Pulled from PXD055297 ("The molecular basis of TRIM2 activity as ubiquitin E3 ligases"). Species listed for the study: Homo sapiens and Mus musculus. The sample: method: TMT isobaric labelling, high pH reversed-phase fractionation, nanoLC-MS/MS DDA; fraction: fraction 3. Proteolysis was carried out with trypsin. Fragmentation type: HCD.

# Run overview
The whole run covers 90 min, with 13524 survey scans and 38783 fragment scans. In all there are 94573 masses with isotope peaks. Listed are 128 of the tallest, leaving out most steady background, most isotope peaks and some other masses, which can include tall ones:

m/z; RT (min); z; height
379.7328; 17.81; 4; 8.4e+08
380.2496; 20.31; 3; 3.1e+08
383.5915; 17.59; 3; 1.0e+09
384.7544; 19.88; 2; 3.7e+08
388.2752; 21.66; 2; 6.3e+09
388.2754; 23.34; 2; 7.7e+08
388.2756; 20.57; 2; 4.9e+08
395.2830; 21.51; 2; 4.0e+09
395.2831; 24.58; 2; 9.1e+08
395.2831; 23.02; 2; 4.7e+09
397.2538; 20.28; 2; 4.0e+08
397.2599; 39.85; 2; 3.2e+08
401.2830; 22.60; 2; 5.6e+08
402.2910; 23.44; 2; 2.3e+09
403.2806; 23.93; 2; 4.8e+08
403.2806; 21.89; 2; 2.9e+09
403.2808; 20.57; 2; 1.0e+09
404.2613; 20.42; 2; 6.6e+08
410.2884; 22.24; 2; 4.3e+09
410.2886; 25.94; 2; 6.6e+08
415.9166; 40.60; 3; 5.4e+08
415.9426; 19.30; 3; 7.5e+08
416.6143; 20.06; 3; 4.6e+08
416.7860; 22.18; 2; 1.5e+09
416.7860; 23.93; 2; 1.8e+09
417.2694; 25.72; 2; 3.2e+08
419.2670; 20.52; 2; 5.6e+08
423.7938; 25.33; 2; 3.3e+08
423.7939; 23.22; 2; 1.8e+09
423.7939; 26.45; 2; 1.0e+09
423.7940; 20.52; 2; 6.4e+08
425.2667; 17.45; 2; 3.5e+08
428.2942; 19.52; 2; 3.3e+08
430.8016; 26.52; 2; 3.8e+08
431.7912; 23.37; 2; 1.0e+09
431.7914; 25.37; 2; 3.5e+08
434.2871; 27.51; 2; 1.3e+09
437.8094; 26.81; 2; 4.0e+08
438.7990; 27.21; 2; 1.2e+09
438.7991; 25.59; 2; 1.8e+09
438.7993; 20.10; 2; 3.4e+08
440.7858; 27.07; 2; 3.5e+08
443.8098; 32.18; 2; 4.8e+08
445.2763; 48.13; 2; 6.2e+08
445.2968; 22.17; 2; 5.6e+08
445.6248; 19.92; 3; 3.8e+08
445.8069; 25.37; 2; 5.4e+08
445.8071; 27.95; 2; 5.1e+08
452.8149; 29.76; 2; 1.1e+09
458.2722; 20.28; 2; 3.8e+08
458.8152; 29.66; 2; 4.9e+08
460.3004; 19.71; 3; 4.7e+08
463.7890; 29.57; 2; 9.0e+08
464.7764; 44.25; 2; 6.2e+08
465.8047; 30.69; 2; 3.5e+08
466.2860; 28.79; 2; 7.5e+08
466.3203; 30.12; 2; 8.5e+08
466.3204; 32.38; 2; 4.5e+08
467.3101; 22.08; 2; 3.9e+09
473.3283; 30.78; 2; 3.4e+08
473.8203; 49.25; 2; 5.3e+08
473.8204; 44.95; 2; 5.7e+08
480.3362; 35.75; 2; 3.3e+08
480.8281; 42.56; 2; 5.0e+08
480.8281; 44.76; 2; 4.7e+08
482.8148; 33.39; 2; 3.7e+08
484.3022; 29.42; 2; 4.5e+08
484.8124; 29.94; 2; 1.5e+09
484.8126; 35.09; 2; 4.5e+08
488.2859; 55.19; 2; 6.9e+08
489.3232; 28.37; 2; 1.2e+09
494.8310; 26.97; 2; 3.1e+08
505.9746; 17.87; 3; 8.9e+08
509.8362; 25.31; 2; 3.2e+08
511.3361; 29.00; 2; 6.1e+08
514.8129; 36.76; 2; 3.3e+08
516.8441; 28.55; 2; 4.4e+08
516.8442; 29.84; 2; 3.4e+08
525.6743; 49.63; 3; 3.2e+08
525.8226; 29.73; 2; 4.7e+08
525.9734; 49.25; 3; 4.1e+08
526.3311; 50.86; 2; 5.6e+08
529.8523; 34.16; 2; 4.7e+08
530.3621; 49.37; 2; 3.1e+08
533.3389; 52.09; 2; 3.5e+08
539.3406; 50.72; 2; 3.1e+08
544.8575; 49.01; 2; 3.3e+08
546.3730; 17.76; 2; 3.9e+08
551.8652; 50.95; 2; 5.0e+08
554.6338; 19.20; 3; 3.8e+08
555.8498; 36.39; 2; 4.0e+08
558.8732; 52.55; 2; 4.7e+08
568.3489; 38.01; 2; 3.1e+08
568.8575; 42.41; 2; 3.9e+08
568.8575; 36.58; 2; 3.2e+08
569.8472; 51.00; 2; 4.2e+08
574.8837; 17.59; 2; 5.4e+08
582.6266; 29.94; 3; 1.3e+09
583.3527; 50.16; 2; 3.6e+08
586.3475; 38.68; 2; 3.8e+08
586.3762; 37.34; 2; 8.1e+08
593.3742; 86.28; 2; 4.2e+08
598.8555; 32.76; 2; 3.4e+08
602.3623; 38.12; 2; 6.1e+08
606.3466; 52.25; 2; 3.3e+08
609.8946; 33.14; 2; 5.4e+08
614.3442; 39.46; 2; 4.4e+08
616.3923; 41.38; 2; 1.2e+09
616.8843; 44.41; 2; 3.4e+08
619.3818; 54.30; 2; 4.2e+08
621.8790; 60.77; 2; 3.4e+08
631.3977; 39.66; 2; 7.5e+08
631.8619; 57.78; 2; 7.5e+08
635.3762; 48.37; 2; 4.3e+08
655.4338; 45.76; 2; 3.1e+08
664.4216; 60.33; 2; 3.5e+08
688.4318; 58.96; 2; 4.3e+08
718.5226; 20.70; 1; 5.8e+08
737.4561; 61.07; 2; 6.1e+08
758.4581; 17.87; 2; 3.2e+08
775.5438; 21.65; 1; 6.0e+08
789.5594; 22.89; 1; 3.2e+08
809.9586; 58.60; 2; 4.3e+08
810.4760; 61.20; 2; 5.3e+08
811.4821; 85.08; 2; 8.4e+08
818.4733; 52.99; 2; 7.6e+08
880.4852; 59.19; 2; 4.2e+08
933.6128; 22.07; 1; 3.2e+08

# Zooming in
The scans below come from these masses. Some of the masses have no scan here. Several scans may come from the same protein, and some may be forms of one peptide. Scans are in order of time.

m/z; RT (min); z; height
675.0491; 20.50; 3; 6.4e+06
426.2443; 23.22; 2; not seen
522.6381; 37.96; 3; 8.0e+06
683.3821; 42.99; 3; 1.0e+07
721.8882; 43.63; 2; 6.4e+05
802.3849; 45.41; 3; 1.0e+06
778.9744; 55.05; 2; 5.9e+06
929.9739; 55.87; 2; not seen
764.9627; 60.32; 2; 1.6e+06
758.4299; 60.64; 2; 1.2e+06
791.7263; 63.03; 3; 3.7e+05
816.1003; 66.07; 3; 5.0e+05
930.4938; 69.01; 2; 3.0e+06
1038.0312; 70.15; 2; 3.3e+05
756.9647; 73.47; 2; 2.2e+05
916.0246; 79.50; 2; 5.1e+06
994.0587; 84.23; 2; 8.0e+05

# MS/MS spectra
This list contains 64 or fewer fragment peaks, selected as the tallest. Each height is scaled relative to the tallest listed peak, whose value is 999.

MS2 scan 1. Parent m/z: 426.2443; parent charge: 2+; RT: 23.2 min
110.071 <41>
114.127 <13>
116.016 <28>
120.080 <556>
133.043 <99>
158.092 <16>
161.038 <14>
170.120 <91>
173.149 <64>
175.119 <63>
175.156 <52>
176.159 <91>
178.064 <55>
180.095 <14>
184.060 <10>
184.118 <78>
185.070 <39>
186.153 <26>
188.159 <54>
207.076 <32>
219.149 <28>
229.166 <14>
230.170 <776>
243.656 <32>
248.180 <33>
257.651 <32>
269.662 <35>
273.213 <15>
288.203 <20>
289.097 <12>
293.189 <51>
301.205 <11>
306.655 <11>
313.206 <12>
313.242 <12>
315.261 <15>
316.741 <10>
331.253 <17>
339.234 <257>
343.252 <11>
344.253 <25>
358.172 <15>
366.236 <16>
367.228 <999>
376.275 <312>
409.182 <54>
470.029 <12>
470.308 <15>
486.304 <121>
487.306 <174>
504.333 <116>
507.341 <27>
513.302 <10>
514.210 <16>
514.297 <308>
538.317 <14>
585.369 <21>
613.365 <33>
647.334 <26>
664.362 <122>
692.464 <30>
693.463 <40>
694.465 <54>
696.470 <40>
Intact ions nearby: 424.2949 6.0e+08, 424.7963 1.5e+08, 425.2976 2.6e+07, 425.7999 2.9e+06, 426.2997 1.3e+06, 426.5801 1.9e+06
Peak annotations: no ion series assigned
Sequences that fit: none found

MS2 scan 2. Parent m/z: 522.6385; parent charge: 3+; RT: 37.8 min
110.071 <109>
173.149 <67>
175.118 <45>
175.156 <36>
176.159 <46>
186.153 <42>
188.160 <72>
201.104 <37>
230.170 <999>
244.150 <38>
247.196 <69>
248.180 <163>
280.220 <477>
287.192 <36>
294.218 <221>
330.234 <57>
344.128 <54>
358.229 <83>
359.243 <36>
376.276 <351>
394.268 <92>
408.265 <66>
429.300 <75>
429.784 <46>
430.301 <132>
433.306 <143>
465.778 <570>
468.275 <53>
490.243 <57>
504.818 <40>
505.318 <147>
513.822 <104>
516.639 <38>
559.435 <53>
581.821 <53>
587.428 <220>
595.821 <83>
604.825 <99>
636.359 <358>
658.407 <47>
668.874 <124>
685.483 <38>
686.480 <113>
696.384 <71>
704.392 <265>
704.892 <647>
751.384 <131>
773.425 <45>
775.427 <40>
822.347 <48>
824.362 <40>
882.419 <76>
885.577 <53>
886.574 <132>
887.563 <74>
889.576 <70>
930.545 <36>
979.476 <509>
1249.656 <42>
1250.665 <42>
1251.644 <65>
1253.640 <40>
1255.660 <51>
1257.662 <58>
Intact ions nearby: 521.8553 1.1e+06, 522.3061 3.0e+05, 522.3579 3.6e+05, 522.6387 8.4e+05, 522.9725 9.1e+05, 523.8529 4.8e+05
Peak annotations:
mz,ion
376.276,y1
505.318,y2
636.359,y3
751.384,y4
882.419,y5
979.476,y6
490.243,y6^2+
587.428,b1
294.218,b1^2+
408.265,b3^2+
930.545,b4
465.778,b4^2+
595.821,b6^2+
559.435,a1
516.639,precursor-18^3+
344.128,internal-PMD
230.170,whole tag
Sequences that fit:
- [TMT6plex]-K[TMT6plex]PMDMEK[TMT6plex] (very strong)
Source protein: Protein polybromo-1 (Pbrm1, Q8BSQ9)

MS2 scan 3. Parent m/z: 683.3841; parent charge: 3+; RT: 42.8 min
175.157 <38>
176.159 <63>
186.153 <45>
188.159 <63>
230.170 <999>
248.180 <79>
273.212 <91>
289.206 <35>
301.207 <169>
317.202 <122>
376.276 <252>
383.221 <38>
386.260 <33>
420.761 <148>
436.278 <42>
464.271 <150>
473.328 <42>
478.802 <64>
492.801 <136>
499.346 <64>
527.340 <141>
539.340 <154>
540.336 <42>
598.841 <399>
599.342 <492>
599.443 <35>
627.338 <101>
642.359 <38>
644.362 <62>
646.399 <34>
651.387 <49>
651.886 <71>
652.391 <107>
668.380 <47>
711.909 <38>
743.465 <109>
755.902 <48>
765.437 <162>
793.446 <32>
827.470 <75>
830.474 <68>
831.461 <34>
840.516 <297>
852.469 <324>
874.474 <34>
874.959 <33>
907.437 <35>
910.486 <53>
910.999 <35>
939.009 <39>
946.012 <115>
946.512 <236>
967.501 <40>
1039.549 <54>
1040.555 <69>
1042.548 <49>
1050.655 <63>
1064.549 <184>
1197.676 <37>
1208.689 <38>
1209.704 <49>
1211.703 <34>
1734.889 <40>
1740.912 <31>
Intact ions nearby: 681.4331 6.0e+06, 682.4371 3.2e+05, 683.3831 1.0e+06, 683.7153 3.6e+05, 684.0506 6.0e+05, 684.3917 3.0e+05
Peak annotations:
mz,ion
376.276,y1
539.340,y2
668.380,y3
765.437,y4
383.221,y4^2+
852.469,y5
967.501,y6
1064.549,y7
874.474,y10^2+
301.207,b1
464.271,b2
627.338,b3
492.801,b4^2+
598.841,b6^2+
642.359,b7^2+
273.212,a1
436.278,a2
599.342,a3
230.170,whole tag
Sequences that fit:
- [TMT6plex]-AYYK[TMT6plex]PDSPEYK[TMT6plex] (very strong)
Source protein: Protein polybromo-1 (Pbrm1, Q8BSQ9)

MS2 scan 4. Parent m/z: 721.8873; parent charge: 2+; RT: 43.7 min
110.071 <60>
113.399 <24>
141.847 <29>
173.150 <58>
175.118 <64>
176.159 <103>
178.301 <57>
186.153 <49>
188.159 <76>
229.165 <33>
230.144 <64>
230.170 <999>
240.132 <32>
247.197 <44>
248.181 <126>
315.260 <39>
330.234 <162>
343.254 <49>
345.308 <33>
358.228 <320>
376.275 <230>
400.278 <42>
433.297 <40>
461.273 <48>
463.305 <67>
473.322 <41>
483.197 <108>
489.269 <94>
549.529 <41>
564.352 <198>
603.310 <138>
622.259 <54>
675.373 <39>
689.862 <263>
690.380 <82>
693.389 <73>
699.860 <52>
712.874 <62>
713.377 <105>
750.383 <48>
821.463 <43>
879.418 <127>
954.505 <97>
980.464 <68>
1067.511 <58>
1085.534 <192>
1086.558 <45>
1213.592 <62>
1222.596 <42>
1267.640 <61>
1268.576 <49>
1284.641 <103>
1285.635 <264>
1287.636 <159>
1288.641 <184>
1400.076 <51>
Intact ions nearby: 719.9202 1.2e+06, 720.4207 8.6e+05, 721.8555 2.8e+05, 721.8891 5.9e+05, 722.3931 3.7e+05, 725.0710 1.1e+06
Peak annotations:
mz,ion
376.275,y1
463.305,y2
564.352,y3
693.389,y4
954.505,y6
1085.534,y7
358.228,b1
489.269,b2
603.310,b3
750.383,b4
879.418,b5
980.464,b6
1067.511,b7
330.234,a1
461.273,a2
712.874,precursor-18^2+
713.377,precursor-17^2+
230.170,whole tag
Sequences that fit:
- [TMT6plex]-QMNFETSK[TMT6plex] (very strong)
Source protein: Non-selective voltage-gated ion channel VDAC1 (Vdac1, Q60932)

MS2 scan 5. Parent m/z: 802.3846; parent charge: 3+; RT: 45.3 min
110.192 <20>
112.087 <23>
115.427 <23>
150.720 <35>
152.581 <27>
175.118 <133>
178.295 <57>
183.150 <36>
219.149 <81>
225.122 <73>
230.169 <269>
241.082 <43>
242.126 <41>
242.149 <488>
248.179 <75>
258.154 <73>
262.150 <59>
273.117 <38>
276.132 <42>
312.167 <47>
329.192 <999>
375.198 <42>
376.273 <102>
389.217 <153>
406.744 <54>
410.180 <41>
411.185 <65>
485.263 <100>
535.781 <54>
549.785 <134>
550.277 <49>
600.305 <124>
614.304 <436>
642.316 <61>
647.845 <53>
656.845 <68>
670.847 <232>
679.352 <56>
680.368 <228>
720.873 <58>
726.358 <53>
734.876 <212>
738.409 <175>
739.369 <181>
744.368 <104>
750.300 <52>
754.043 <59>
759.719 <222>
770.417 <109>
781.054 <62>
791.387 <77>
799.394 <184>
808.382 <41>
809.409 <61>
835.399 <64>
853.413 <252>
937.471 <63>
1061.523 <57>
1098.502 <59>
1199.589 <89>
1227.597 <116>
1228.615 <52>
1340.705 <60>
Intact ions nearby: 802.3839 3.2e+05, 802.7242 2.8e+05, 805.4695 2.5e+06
Peak annotations:
mz,ion
175.118,y1
485.263,b6^2+
549.785,b7^2+
1227.597,b8
614.304,b8^2+
1340.705,b9
670.847,b9^2+
734.876,b10^2+
799.394,b11^2+
258.154,y2-64
744.368,y6-64
726.358,b10-17^2+
781.054,precursor-64^3+
112.087,Imm-R-17
230.169,whole tag
Sequences that fit:
- [TMT6plex]-VRPEEEEELQEPLM[Oxidation]EM[Oxidation]R (strong)
Source protein: GPI ethanolamine phosphate transferase 3, catalytic subunit (Pigo, Q562G0)

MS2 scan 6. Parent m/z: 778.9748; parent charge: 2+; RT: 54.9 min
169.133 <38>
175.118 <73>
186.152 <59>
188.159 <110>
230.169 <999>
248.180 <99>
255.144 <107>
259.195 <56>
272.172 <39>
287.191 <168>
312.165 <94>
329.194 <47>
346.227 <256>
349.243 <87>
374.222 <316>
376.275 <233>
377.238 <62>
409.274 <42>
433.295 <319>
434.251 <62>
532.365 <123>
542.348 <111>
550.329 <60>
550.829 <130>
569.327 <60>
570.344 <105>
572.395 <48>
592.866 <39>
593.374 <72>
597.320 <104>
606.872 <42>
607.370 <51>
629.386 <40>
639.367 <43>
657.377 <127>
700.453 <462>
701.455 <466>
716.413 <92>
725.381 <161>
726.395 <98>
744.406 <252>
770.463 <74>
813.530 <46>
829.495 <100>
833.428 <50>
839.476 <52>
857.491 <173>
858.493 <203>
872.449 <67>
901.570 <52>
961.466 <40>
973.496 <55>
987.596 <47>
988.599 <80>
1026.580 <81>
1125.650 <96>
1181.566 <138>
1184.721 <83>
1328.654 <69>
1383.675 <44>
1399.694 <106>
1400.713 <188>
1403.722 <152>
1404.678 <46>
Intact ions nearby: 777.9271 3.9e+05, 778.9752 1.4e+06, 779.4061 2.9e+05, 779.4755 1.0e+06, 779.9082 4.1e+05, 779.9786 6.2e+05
Peak annotations:
mz,ion
376.275,y1
433.295,y2
532.365,y3
700.453,y5
813.530,y6
987.596,y8
287.191,b1
374.222,b2
570.344,b4
657.377,b5
744.406,b6
857.491,b7
639.367,b5-18
726.395,b6-18
839.476,b7-18
259.195,a1
346.227,a2
542.348,a4
716.413,a6
829.495,a7
770.463,precursor-17^2+
230.169,whole tag
Sequences that fit:
- [TMT6plex]-GSPVSSLPAVGK[TMT6plex] (very strong)
Source protein: AT-rich interactive domain-containing protein 1B (Arid1b, E9Q4N7)

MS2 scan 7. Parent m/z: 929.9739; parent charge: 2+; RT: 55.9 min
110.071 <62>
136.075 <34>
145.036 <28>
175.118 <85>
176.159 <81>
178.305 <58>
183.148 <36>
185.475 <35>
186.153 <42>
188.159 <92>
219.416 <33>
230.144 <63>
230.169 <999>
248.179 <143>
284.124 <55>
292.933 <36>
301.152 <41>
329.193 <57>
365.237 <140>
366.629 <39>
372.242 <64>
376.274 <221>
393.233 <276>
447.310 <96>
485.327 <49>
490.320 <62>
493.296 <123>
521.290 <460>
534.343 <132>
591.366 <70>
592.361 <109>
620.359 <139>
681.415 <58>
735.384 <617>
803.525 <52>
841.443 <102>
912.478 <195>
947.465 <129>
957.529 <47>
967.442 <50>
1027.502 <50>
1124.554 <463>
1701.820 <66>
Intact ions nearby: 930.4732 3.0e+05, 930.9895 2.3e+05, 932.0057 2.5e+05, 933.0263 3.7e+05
Peak annotations:
mz,ion
376.274,y1
447.310,y2
534.343,y3
681.415,y4
841.443,y5
912.478,y6
1027.502,y7
1124.554,y8
393.233,b1
521.290,b2
620.359,b3
735.384,b4
947.465,b6
365.237,a1
493.296,a2
592.361,a3
284.124,internal-PDA
136.075,Imm-Y
230.169,whole tag
Sequences that fit:
- [TMT6plex]-YQVDPDAC[Carbamidomethyl]FSAK[TMT6plex] (very strong)
Source protein: Non-selective voltage-gated ion channel VDAC1 (Vdac1, Q60932)

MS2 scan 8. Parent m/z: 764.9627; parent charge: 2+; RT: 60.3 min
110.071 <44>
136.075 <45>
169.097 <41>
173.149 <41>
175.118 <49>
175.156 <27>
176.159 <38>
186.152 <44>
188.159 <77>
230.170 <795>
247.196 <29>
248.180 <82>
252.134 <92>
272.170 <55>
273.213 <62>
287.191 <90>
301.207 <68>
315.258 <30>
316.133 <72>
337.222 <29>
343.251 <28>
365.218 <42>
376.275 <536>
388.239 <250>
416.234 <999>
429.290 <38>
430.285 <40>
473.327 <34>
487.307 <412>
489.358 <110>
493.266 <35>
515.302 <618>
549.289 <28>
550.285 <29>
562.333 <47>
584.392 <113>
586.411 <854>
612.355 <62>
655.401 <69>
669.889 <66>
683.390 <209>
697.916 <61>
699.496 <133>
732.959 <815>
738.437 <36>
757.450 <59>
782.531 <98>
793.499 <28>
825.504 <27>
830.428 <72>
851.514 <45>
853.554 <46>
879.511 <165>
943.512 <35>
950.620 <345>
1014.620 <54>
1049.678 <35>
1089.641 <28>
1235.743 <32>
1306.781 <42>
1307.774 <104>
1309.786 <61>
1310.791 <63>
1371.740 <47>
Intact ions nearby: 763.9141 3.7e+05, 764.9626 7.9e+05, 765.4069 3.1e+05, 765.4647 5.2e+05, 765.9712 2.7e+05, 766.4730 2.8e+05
Peak annotations:
mz,ion
376.275,y1
489.358,y2
586.411,y3
699.496,y4
1014.620,y7
287.191,b1
416.234,b2
515.302,b3
612.355,b4
683.390,b5
830.428,b6
943.512,b7
782.531,y5-64
950.620,y7-64
879.511,b7-64
1089.641,b9-64
388.239,a2
487.307,a3
655.401,a5
732.959,precursor-64^2+
169.097,internal-PA
316.133,internal-PAM[Oxidation]
230.170,whole tag
Sequences that fit:
- [TMT6plex]-GEVPAM[Oxidation]LPLK[TMT6plex] (very strong)
Source protein: Transmembrane protein 223 (Tmem223, Q9CQE2)

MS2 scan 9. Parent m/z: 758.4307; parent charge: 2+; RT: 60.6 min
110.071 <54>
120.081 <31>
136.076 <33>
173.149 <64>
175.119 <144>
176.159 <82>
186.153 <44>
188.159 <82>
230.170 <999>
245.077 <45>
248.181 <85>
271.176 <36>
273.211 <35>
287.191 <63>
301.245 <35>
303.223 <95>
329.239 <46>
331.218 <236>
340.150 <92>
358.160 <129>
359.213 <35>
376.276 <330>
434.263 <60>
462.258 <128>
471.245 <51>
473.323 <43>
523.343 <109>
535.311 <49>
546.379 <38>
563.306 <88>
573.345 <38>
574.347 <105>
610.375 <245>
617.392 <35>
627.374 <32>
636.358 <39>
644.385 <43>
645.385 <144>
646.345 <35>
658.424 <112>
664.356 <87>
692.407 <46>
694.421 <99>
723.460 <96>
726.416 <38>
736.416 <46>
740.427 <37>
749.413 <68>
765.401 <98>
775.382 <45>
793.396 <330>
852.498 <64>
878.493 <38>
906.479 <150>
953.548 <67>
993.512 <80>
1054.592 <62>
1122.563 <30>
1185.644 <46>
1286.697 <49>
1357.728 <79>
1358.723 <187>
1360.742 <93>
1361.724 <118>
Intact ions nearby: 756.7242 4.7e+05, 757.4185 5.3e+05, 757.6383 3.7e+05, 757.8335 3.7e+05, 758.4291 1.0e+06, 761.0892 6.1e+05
Peak annotations:
mz,ion
376.276,y1
523.343,y2
610.375,y3
723.460,y4
852.498,y5
953.548,y6
1054.592,y7
1185.644,y8
331.218,b1
462.258,b2
563.306,b3
664.356,b4
793.396,b5
906.479,b6
993.512,b7
646.345,b4-18
775.382,b5-18
1122.563,b8-18
303.223,a1
434.263,a2
535.311,a3
636.358,a4
765.401,a5
120.081,Imm-F
230.170,whole tag
Sequences that fit:
- [TMT6plex]-TMTTEISFK[TMT6plex] (very strong)
Source protein: 1-phosphatidylinositol 4,5-bisphosphate phosphodiesterase beta-1 (Plcb1, Q9Z1B3)

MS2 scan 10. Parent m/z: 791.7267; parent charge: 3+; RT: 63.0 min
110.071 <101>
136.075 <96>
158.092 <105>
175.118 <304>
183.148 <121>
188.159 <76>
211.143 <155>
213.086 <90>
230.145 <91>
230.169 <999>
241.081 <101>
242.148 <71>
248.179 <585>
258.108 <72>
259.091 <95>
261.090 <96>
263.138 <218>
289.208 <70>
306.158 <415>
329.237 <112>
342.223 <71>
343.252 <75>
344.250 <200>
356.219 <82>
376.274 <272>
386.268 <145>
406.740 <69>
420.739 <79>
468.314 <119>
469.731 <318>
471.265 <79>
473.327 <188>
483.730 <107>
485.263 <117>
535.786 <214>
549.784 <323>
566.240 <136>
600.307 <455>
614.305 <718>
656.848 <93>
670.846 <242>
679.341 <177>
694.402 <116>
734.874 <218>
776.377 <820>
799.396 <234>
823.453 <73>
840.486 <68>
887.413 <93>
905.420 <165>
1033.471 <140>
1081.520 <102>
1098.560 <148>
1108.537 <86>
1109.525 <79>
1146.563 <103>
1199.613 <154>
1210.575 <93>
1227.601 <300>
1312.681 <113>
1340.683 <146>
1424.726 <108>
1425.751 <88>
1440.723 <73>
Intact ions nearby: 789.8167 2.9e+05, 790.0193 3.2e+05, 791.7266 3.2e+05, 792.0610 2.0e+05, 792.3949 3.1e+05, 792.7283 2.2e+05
Against scan 5, the neutral mass is about 31.97 Da lighter. Shared peaks include scan 5's b7^2+, b8, b8^2+, b9, b9^2+, b10^2+, b11^2+ and y1.
Peak annotations:
mz,ion
175.118,y1
306.158,y2
566.240,y4
776.377,y6
905.420,y7
1033.471,y8
1146.563,y9
329.237,b1
356.219,b4^2+
420.739,b5^2+
485.263,b6^2+
1098.560,b7
549.784,b7^2+
1227.601,b8
614.305,b8^2+
1340.683,b9
670.846,b9^2+
734.874,b10^2+
799.396,b11^2+
158.092,y1-17
887.413,y7-18
468.314,b2-17
694.402,b4-17
823.453,b5-17
1210.575,b8-17
1199.613,a8
1312.681,a9
183.148,internal-PL-28
211.143,internal-PL
241.081,internal-EE-18
242.148,internal-LQ
258.108,internal-QE
259.091,internal-EE
261.090,internal-ME
230.169,whole tag
Sequences that fit:
- [TMT6plex]-VRPEEEEELQEPLMEMR (very strong)
Source protein: GPI ethanolamine phosphate transferase 3, catalytic subunit (Pigo, Q562G0)

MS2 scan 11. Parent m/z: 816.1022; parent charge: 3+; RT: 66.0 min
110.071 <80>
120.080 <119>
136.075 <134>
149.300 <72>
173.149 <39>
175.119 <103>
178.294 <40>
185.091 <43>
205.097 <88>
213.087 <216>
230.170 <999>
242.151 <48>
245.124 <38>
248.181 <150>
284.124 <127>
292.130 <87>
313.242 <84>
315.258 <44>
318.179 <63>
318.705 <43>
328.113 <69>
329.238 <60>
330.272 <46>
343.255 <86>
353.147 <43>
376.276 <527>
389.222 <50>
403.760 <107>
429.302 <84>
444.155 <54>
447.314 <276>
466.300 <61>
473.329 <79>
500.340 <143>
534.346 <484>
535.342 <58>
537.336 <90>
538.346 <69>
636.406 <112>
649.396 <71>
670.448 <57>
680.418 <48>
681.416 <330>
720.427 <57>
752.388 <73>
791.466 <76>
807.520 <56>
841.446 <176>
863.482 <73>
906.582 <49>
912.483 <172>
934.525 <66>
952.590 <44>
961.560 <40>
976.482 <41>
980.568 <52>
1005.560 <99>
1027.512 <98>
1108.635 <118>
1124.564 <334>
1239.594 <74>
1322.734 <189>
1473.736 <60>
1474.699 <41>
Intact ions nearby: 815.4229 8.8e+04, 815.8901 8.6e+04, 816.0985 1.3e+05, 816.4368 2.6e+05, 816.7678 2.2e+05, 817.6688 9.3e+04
Against scan 7, this peptide measures about 587.35 Da heavier. Recurring here: scan 7's y1, y2, y3, y4, y5, y6, y7 and y8. Shifted by that mass: scan 7's b2 to 1108.635 (b8 here), b4 to 1322.734 (b10 here).
Peak annotations:
mz,ion
376.276,y1
447.314,y2
534.346,y3
681.416,y4
841.446,y5
912.483,y6
1027.512,y7
1124.564,y8
1239.594,y9
205.097,b2
318.179,b3
389.222,b4
1108.635,b8
1322.734,b10
429.302,y2-18
185.091,internal-DP-28
213.087,internal-DP
242.151,internal-GIA
284.124,internal-PDA
292.130,internal-YQ
328.113,internal-DPD
444.155,internal-PDAC[Carbamidomethyl]
500.340,internal-AAK[TMT6plex]
720.427,internal-AK[TMT6plex]YQ
120.080,Imm-F
136.075,Imm-Y
230.170,whole tag
Sequences that fit:
- FGIAAK[TMT6plex]YQVDPDAC[Carbamidomethyl]FSAK[TMT6plex] (very strong)
Source protein: Non-selective voltage-gated ion channel VDAC1 (Vdac1, Q60932)

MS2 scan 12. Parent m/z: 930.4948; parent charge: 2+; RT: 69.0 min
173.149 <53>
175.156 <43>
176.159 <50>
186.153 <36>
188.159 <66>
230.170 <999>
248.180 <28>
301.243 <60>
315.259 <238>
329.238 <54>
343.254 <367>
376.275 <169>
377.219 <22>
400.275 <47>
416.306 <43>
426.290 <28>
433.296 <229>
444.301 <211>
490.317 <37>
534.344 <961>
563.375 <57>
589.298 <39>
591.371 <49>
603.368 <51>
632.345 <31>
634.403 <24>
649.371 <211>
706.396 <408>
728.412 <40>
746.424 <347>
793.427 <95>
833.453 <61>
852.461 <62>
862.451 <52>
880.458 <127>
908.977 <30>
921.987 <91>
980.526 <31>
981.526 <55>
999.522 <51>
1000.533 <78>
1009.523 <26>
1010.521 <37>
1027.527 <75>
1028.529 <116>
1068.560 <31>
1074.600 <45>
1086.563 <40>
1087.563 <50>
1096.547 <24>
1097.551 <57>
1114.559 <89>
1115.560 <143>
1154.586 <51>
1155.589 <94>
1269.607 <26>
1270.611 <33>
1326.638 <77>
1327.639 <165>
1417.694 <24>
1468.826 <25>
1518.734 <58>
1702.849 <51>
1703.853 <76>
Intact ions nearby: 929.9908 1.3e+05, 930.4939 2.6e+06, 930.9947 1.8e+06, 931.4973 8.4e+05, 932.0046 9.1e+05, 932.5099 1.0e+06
Peak annotations:
mz,ion
376.275,y1
433.296,y2
534.344,y3
649.371,y4
746.424,y5
833.453,y6
980.526,y7
1154.586,y9
1269.607,y10
343.254,b1
444.301,b2
591.371,b3
706.396,b4
793.427,b5
880.458,b6
1027.527,b7
1114.559,b8
1326.638,b10
632.345,y4-17
728.412,y5-18
426.290,b2-18
862.451,b6-18
1009.523,b7-18
1096.547,b8-18
315.259,a1
416.306,a2
563.375,a3
852.461,a6
1086.563,a8
921.987,precursor-17^2+
230.170,whole tag
1087.563,a8 13C
1270.611,y10 13C
Sequences that fit:
- [TMT6plex]-LTFDSSFSPN[Deamidated]TGK[TMT6plex] (very strong)
Source protein: Non-selective voltage-gated ion channel VDAC1 (Vdac1, Q60932)

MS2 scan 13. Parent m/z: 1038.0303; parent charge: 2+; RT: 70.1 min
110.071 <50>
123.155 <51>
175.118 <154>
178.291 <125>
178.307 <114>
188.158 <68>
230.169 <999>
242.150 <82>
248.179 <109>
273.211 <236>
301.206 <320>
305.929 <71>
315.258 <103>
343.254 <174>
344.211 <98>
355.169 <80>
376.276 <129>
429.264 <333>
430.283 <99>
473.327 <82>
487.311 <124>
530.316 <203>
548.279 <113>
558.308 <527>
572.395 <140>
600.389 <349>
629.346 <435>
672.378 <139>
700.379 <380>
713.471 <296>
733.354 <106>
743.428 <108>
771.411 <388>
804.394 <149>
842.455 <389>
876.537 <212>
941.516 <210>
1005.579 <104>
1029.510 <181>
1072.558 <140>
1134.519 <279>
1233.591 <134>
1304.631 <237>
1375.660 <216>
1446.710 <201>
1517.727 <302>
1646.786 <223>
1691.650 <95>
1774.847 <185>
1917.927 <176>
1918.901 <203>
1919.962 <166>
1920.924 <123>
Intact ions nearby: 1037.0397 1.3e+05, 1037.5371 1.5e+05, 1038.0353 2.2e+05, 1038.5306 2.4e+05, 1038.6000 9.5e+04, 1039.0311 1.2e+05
Peak annotations:
mz,ion
175.118,y1
548.279,y5
733.354,y7
804.394,y8
1134.519,y11
1233.591,y12
1304.631,y13
1375.660,y14
1446.710,y15
1517.727,y16
1646.786,y17
1774.847,y18
301.206,b1
429.264,b2
558.308,b3
629.346,b4
700.379,b5
771.411,b6
842.455,b7
941.516,b8
1072.558,b9
273.211,a1
530.316,a3
1029.510,precursor-17^2+
242.150,internal-AAV
230.169,whole tag
Sequences that fit:
- [TMT6plex]-AQEAAAAVMQAAANSAQSR (very strong)
Source protein: AT-rich interactive domain-containing protein 1B (Arid1b, E9Q4N7)

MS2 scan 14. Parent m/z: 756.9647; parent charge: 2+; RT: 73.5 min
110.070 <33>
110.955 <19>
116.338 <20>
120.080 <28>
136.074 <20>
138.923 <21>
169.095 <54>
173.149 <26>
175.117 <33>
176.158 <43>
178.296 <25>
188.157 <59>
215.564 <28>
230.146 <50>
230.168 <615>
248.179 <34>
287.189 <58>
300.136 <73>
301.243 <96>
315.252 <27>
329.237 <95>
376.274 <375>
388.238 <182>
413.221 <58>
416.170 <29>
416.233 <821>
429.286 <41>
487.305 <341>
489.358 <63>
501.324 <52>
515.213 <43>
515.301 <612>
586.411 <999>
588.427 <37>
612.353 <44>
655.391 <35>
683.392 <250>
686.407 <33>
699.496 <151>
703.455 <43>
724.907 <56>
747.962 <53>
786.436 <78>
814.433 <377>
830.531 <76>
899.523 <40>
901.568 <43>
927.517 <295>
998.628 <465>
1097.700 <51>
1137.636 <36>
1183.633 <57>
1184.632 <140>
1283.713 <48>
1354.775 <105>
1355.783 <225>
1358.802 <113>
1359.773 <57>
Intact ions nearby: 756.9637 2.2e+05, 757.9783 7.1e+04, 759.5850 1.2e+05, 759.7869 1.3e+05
Against scan 8, the neutral mass is about 16.00 Da lighter. Recurring here: that scan's b2, b3, b4, b5, y1, y2, y3 and y4. Moved by the same mass: scan 8's b6 to 814.433, b7 to 927.517, y7 to 998.628.
Peak annotations:
mz,ion
376.274,y1
489.358,y2
586.411,y3
699.496,y4
830.531,y5
901.568,y6
998.628,y7
1097.700,y8
287.189,b1
416.233,b2
515.301,b3
612.353,b4
683.392,b5
814.433,b6
927.517,b7
1137.636,b9
388.238,a2
487.305,a3
655.391,a5
786.436,a6
899.523,a7
747.962,precursor-18^2+
169.095,internal-PA
300.136,internal-PAM
413.221,internal-PAML
230.168,whole tag
Sequences that fit:
- [TMT6plex]-GEVPAMLPLK[TMT6plex] (very strong)
Source protein: Transmembrane protein 223 (Tmem223, Q9CQE2)

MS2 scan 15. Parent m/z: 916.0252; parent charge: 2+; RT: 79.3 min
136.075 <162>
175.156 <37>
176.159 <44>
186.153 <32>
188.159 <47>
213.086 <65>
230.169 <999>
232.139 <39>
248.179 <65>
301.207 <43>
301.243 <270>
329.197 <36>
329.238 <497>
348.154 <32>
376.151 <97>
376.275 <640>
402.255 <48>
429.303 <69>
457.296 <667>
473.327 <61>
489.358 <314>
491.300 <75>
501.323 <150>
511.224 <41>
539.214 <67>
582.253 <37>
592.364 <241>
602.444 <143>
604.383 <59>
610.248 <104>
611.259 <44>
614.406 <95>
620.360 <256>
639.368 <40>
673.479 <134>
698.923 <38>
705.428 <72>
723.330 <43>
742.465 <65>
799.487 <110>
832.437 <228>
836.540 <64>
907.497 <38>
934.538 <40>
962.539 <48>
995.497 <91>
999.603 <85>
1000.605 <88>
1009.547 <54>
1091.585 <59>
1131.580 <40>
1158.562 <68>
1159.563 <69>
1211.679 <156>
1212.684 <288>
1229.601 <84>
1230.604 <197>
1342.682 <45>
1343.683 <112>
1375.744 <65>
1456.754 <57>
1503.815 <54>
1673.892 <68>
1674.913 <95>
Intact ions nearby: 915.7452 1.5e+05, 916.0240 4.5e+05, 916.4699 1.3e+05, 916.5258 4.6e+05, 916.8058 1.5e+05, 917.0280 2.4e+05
Peak annotations:
mz,ion
376.275,y1
489.358,y2
602.444,y3
673.479,y4
836.540,y5
999.603,y6
1211.679,y8
329.238,b1
457.296,b2
620.360,b3
832.437,b5
995.497,b6
1158.562,b7
1229.601,b8
1342.682,b9
301.243,a1
429.303,a2
592.364,a3
213.086,internal-PD
376.151,internal-YPD
539.214,internal-YPDY
610.248,internal-PDYYA
723.330,internal-PDYYAI
136.075,Imm-Y
230.169,whole tag
1000.605,y6 13C
1159.563,b7 13C
Sequences that fit:
- [TMT6plex]-VQYPDYYAIIK[TMT6plex] (very strong)
Source protein: Protein polybromo-1 (Pbrm1, Q8BSQ9)

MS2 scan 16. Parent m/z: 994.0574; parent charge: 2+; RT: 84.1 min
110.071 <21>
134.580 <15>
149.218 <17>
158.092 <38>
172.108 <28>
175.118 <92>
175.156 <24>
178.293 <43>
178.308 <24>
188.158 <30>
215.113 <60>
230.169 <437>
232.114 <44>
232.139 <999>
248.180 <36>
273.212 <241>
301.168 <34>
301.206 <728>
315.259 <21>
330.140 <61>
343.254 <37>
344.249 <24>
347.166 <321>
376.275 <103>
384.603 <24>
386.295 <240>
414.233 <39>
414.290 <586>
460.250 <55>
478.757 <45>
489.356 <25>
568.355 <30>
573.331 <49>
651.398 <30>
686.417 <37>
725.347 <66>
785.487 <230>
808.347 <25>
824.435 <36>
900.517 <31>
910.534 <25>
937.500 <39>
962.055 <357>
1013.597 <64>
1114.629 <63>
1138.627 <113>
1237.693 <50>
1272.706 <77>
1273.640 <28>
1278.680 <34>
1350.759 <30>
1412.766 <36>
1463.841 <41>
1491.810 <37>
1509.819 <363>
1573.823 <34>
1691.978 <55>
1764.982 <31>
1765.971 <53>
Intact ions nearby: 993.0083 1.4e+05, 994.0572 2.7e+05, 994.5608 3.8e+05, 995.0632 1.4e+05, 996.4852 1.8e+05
Peak annotations:
mz,ion
175.118,y1
232.139,y2
347.166,y3
460.250,y4
573.331,y5
686.417,y6
785.487,y7
900.517,y8
1013.597,y9
1272.706,y12
1573.823,y15
301.206,b1
414.290,b2
158.092,y1-17
215.113,y2-17
330.140,y3-17
1412.766,y14-64
1509.819,y15-64
651.398,b5-64
1138.627,b10-64
1237.693,b11-64
1691.978,b15-64
273.212,a1
386.295,a2
962.055,precursor-64^2+
230.169,whole tag
Sequences that fit:
- [TMT6plex]-ALPGM[Oxidation]GTTIDVILIN[Deamidated]GR (very strong)
Source protein: Eukaryotic translation initiation factor 5B (Eif5b, Q05D44)

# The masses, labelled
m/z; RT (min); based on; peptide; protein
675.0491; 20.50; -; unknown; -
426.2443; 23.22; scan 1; unknown; -
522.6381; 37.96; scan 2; [TMT6plex]-K[TMT6plex]PMDMEK[TMT6plex]; Pbrm1
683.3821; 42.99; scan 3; [TMT6plex]-AYYK[TMT6plex]PDSPEYK[TMT6plex]; Pbrm1
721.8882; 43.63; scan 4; [TMT6plex]-QMNFETSK[TMT6plex]; Vdac1
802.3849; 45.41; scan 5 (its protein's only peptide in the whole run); [TMT6plex]-VRPEEEEELQEPLM[Oxidation]EM[Oxidation]R; Pigo (rests on one peptide)
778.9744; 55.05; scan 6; [TMT6plex]-GSPVSSLPAVGK[TMT6plex]; Arid1b
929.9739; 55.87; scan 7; [TMT6plex]-YQVDPDAC[Carbamidomethyl]FSAK[TMT6plex]; Vdac1
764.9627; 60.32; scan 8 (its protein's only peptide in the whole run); [TMT6plex]-GEVPAM[Oxidation]LPLK[TMT6plex]; Tmem223 (rests on one peptide)
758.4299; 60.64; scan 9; [TMT6plex]-TMTTEISFK[TMT6plex]; Plcb1
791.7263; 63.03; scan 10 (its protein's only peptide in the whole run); [TMT6plex]-VRPEEEEELQEPLMEMR; Pigo (rests on one peptide)
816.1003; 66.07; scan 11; FGIAAK[TMT6plex]YQVDPDAC[Carbamidomethyl]FSAK[TMT6plex]; Vdac1
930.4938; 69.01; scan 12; [TMT6plex]-LTFDSSFSPN[Deamidated]TGK[TMT6plex]; Vdac1
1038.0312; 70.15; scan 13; [TMT6plex]-AQEAAAAVMQAAANSAQSR; Arid1b
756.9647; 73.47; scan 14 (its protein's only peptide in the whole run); [TMT6plex]-GEVPAMLPLK[TMT6plex]; Tmem223 (rests on one peptide)
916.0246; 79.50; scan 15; [TMT6plex]-VQYPDYYAIIK[TMT6plex]; Pbrm1
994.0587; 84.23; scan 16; [TMT6plex]-ALPGM[Oxidation]GTTIDVILIN[Deamidated]GR; Eif5b

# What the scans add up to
- Scans 2, 3 and 15: 3 peptides of Protein polybromo-1 (Pbrm1, Q8BSQ9). These scans cover residues 125-135, 215-225 and 702-708 of its 1634 residues.
- Scans 4, 7, 11 and 12: 4 peptides of Non-selective voltage-gated ion channel VDAC1 (Vdac1, Q60932). These scans cover residues 110-122, 167-174 and 232-249 of its 296 residues.
- Scans 6 and 13: 2 peptides of AT-rich interactive domain-containing protein 1B (Arid1b, E9Q4N7). These scans cover residues 946-964 and 1141-1152 of its 2306 residues.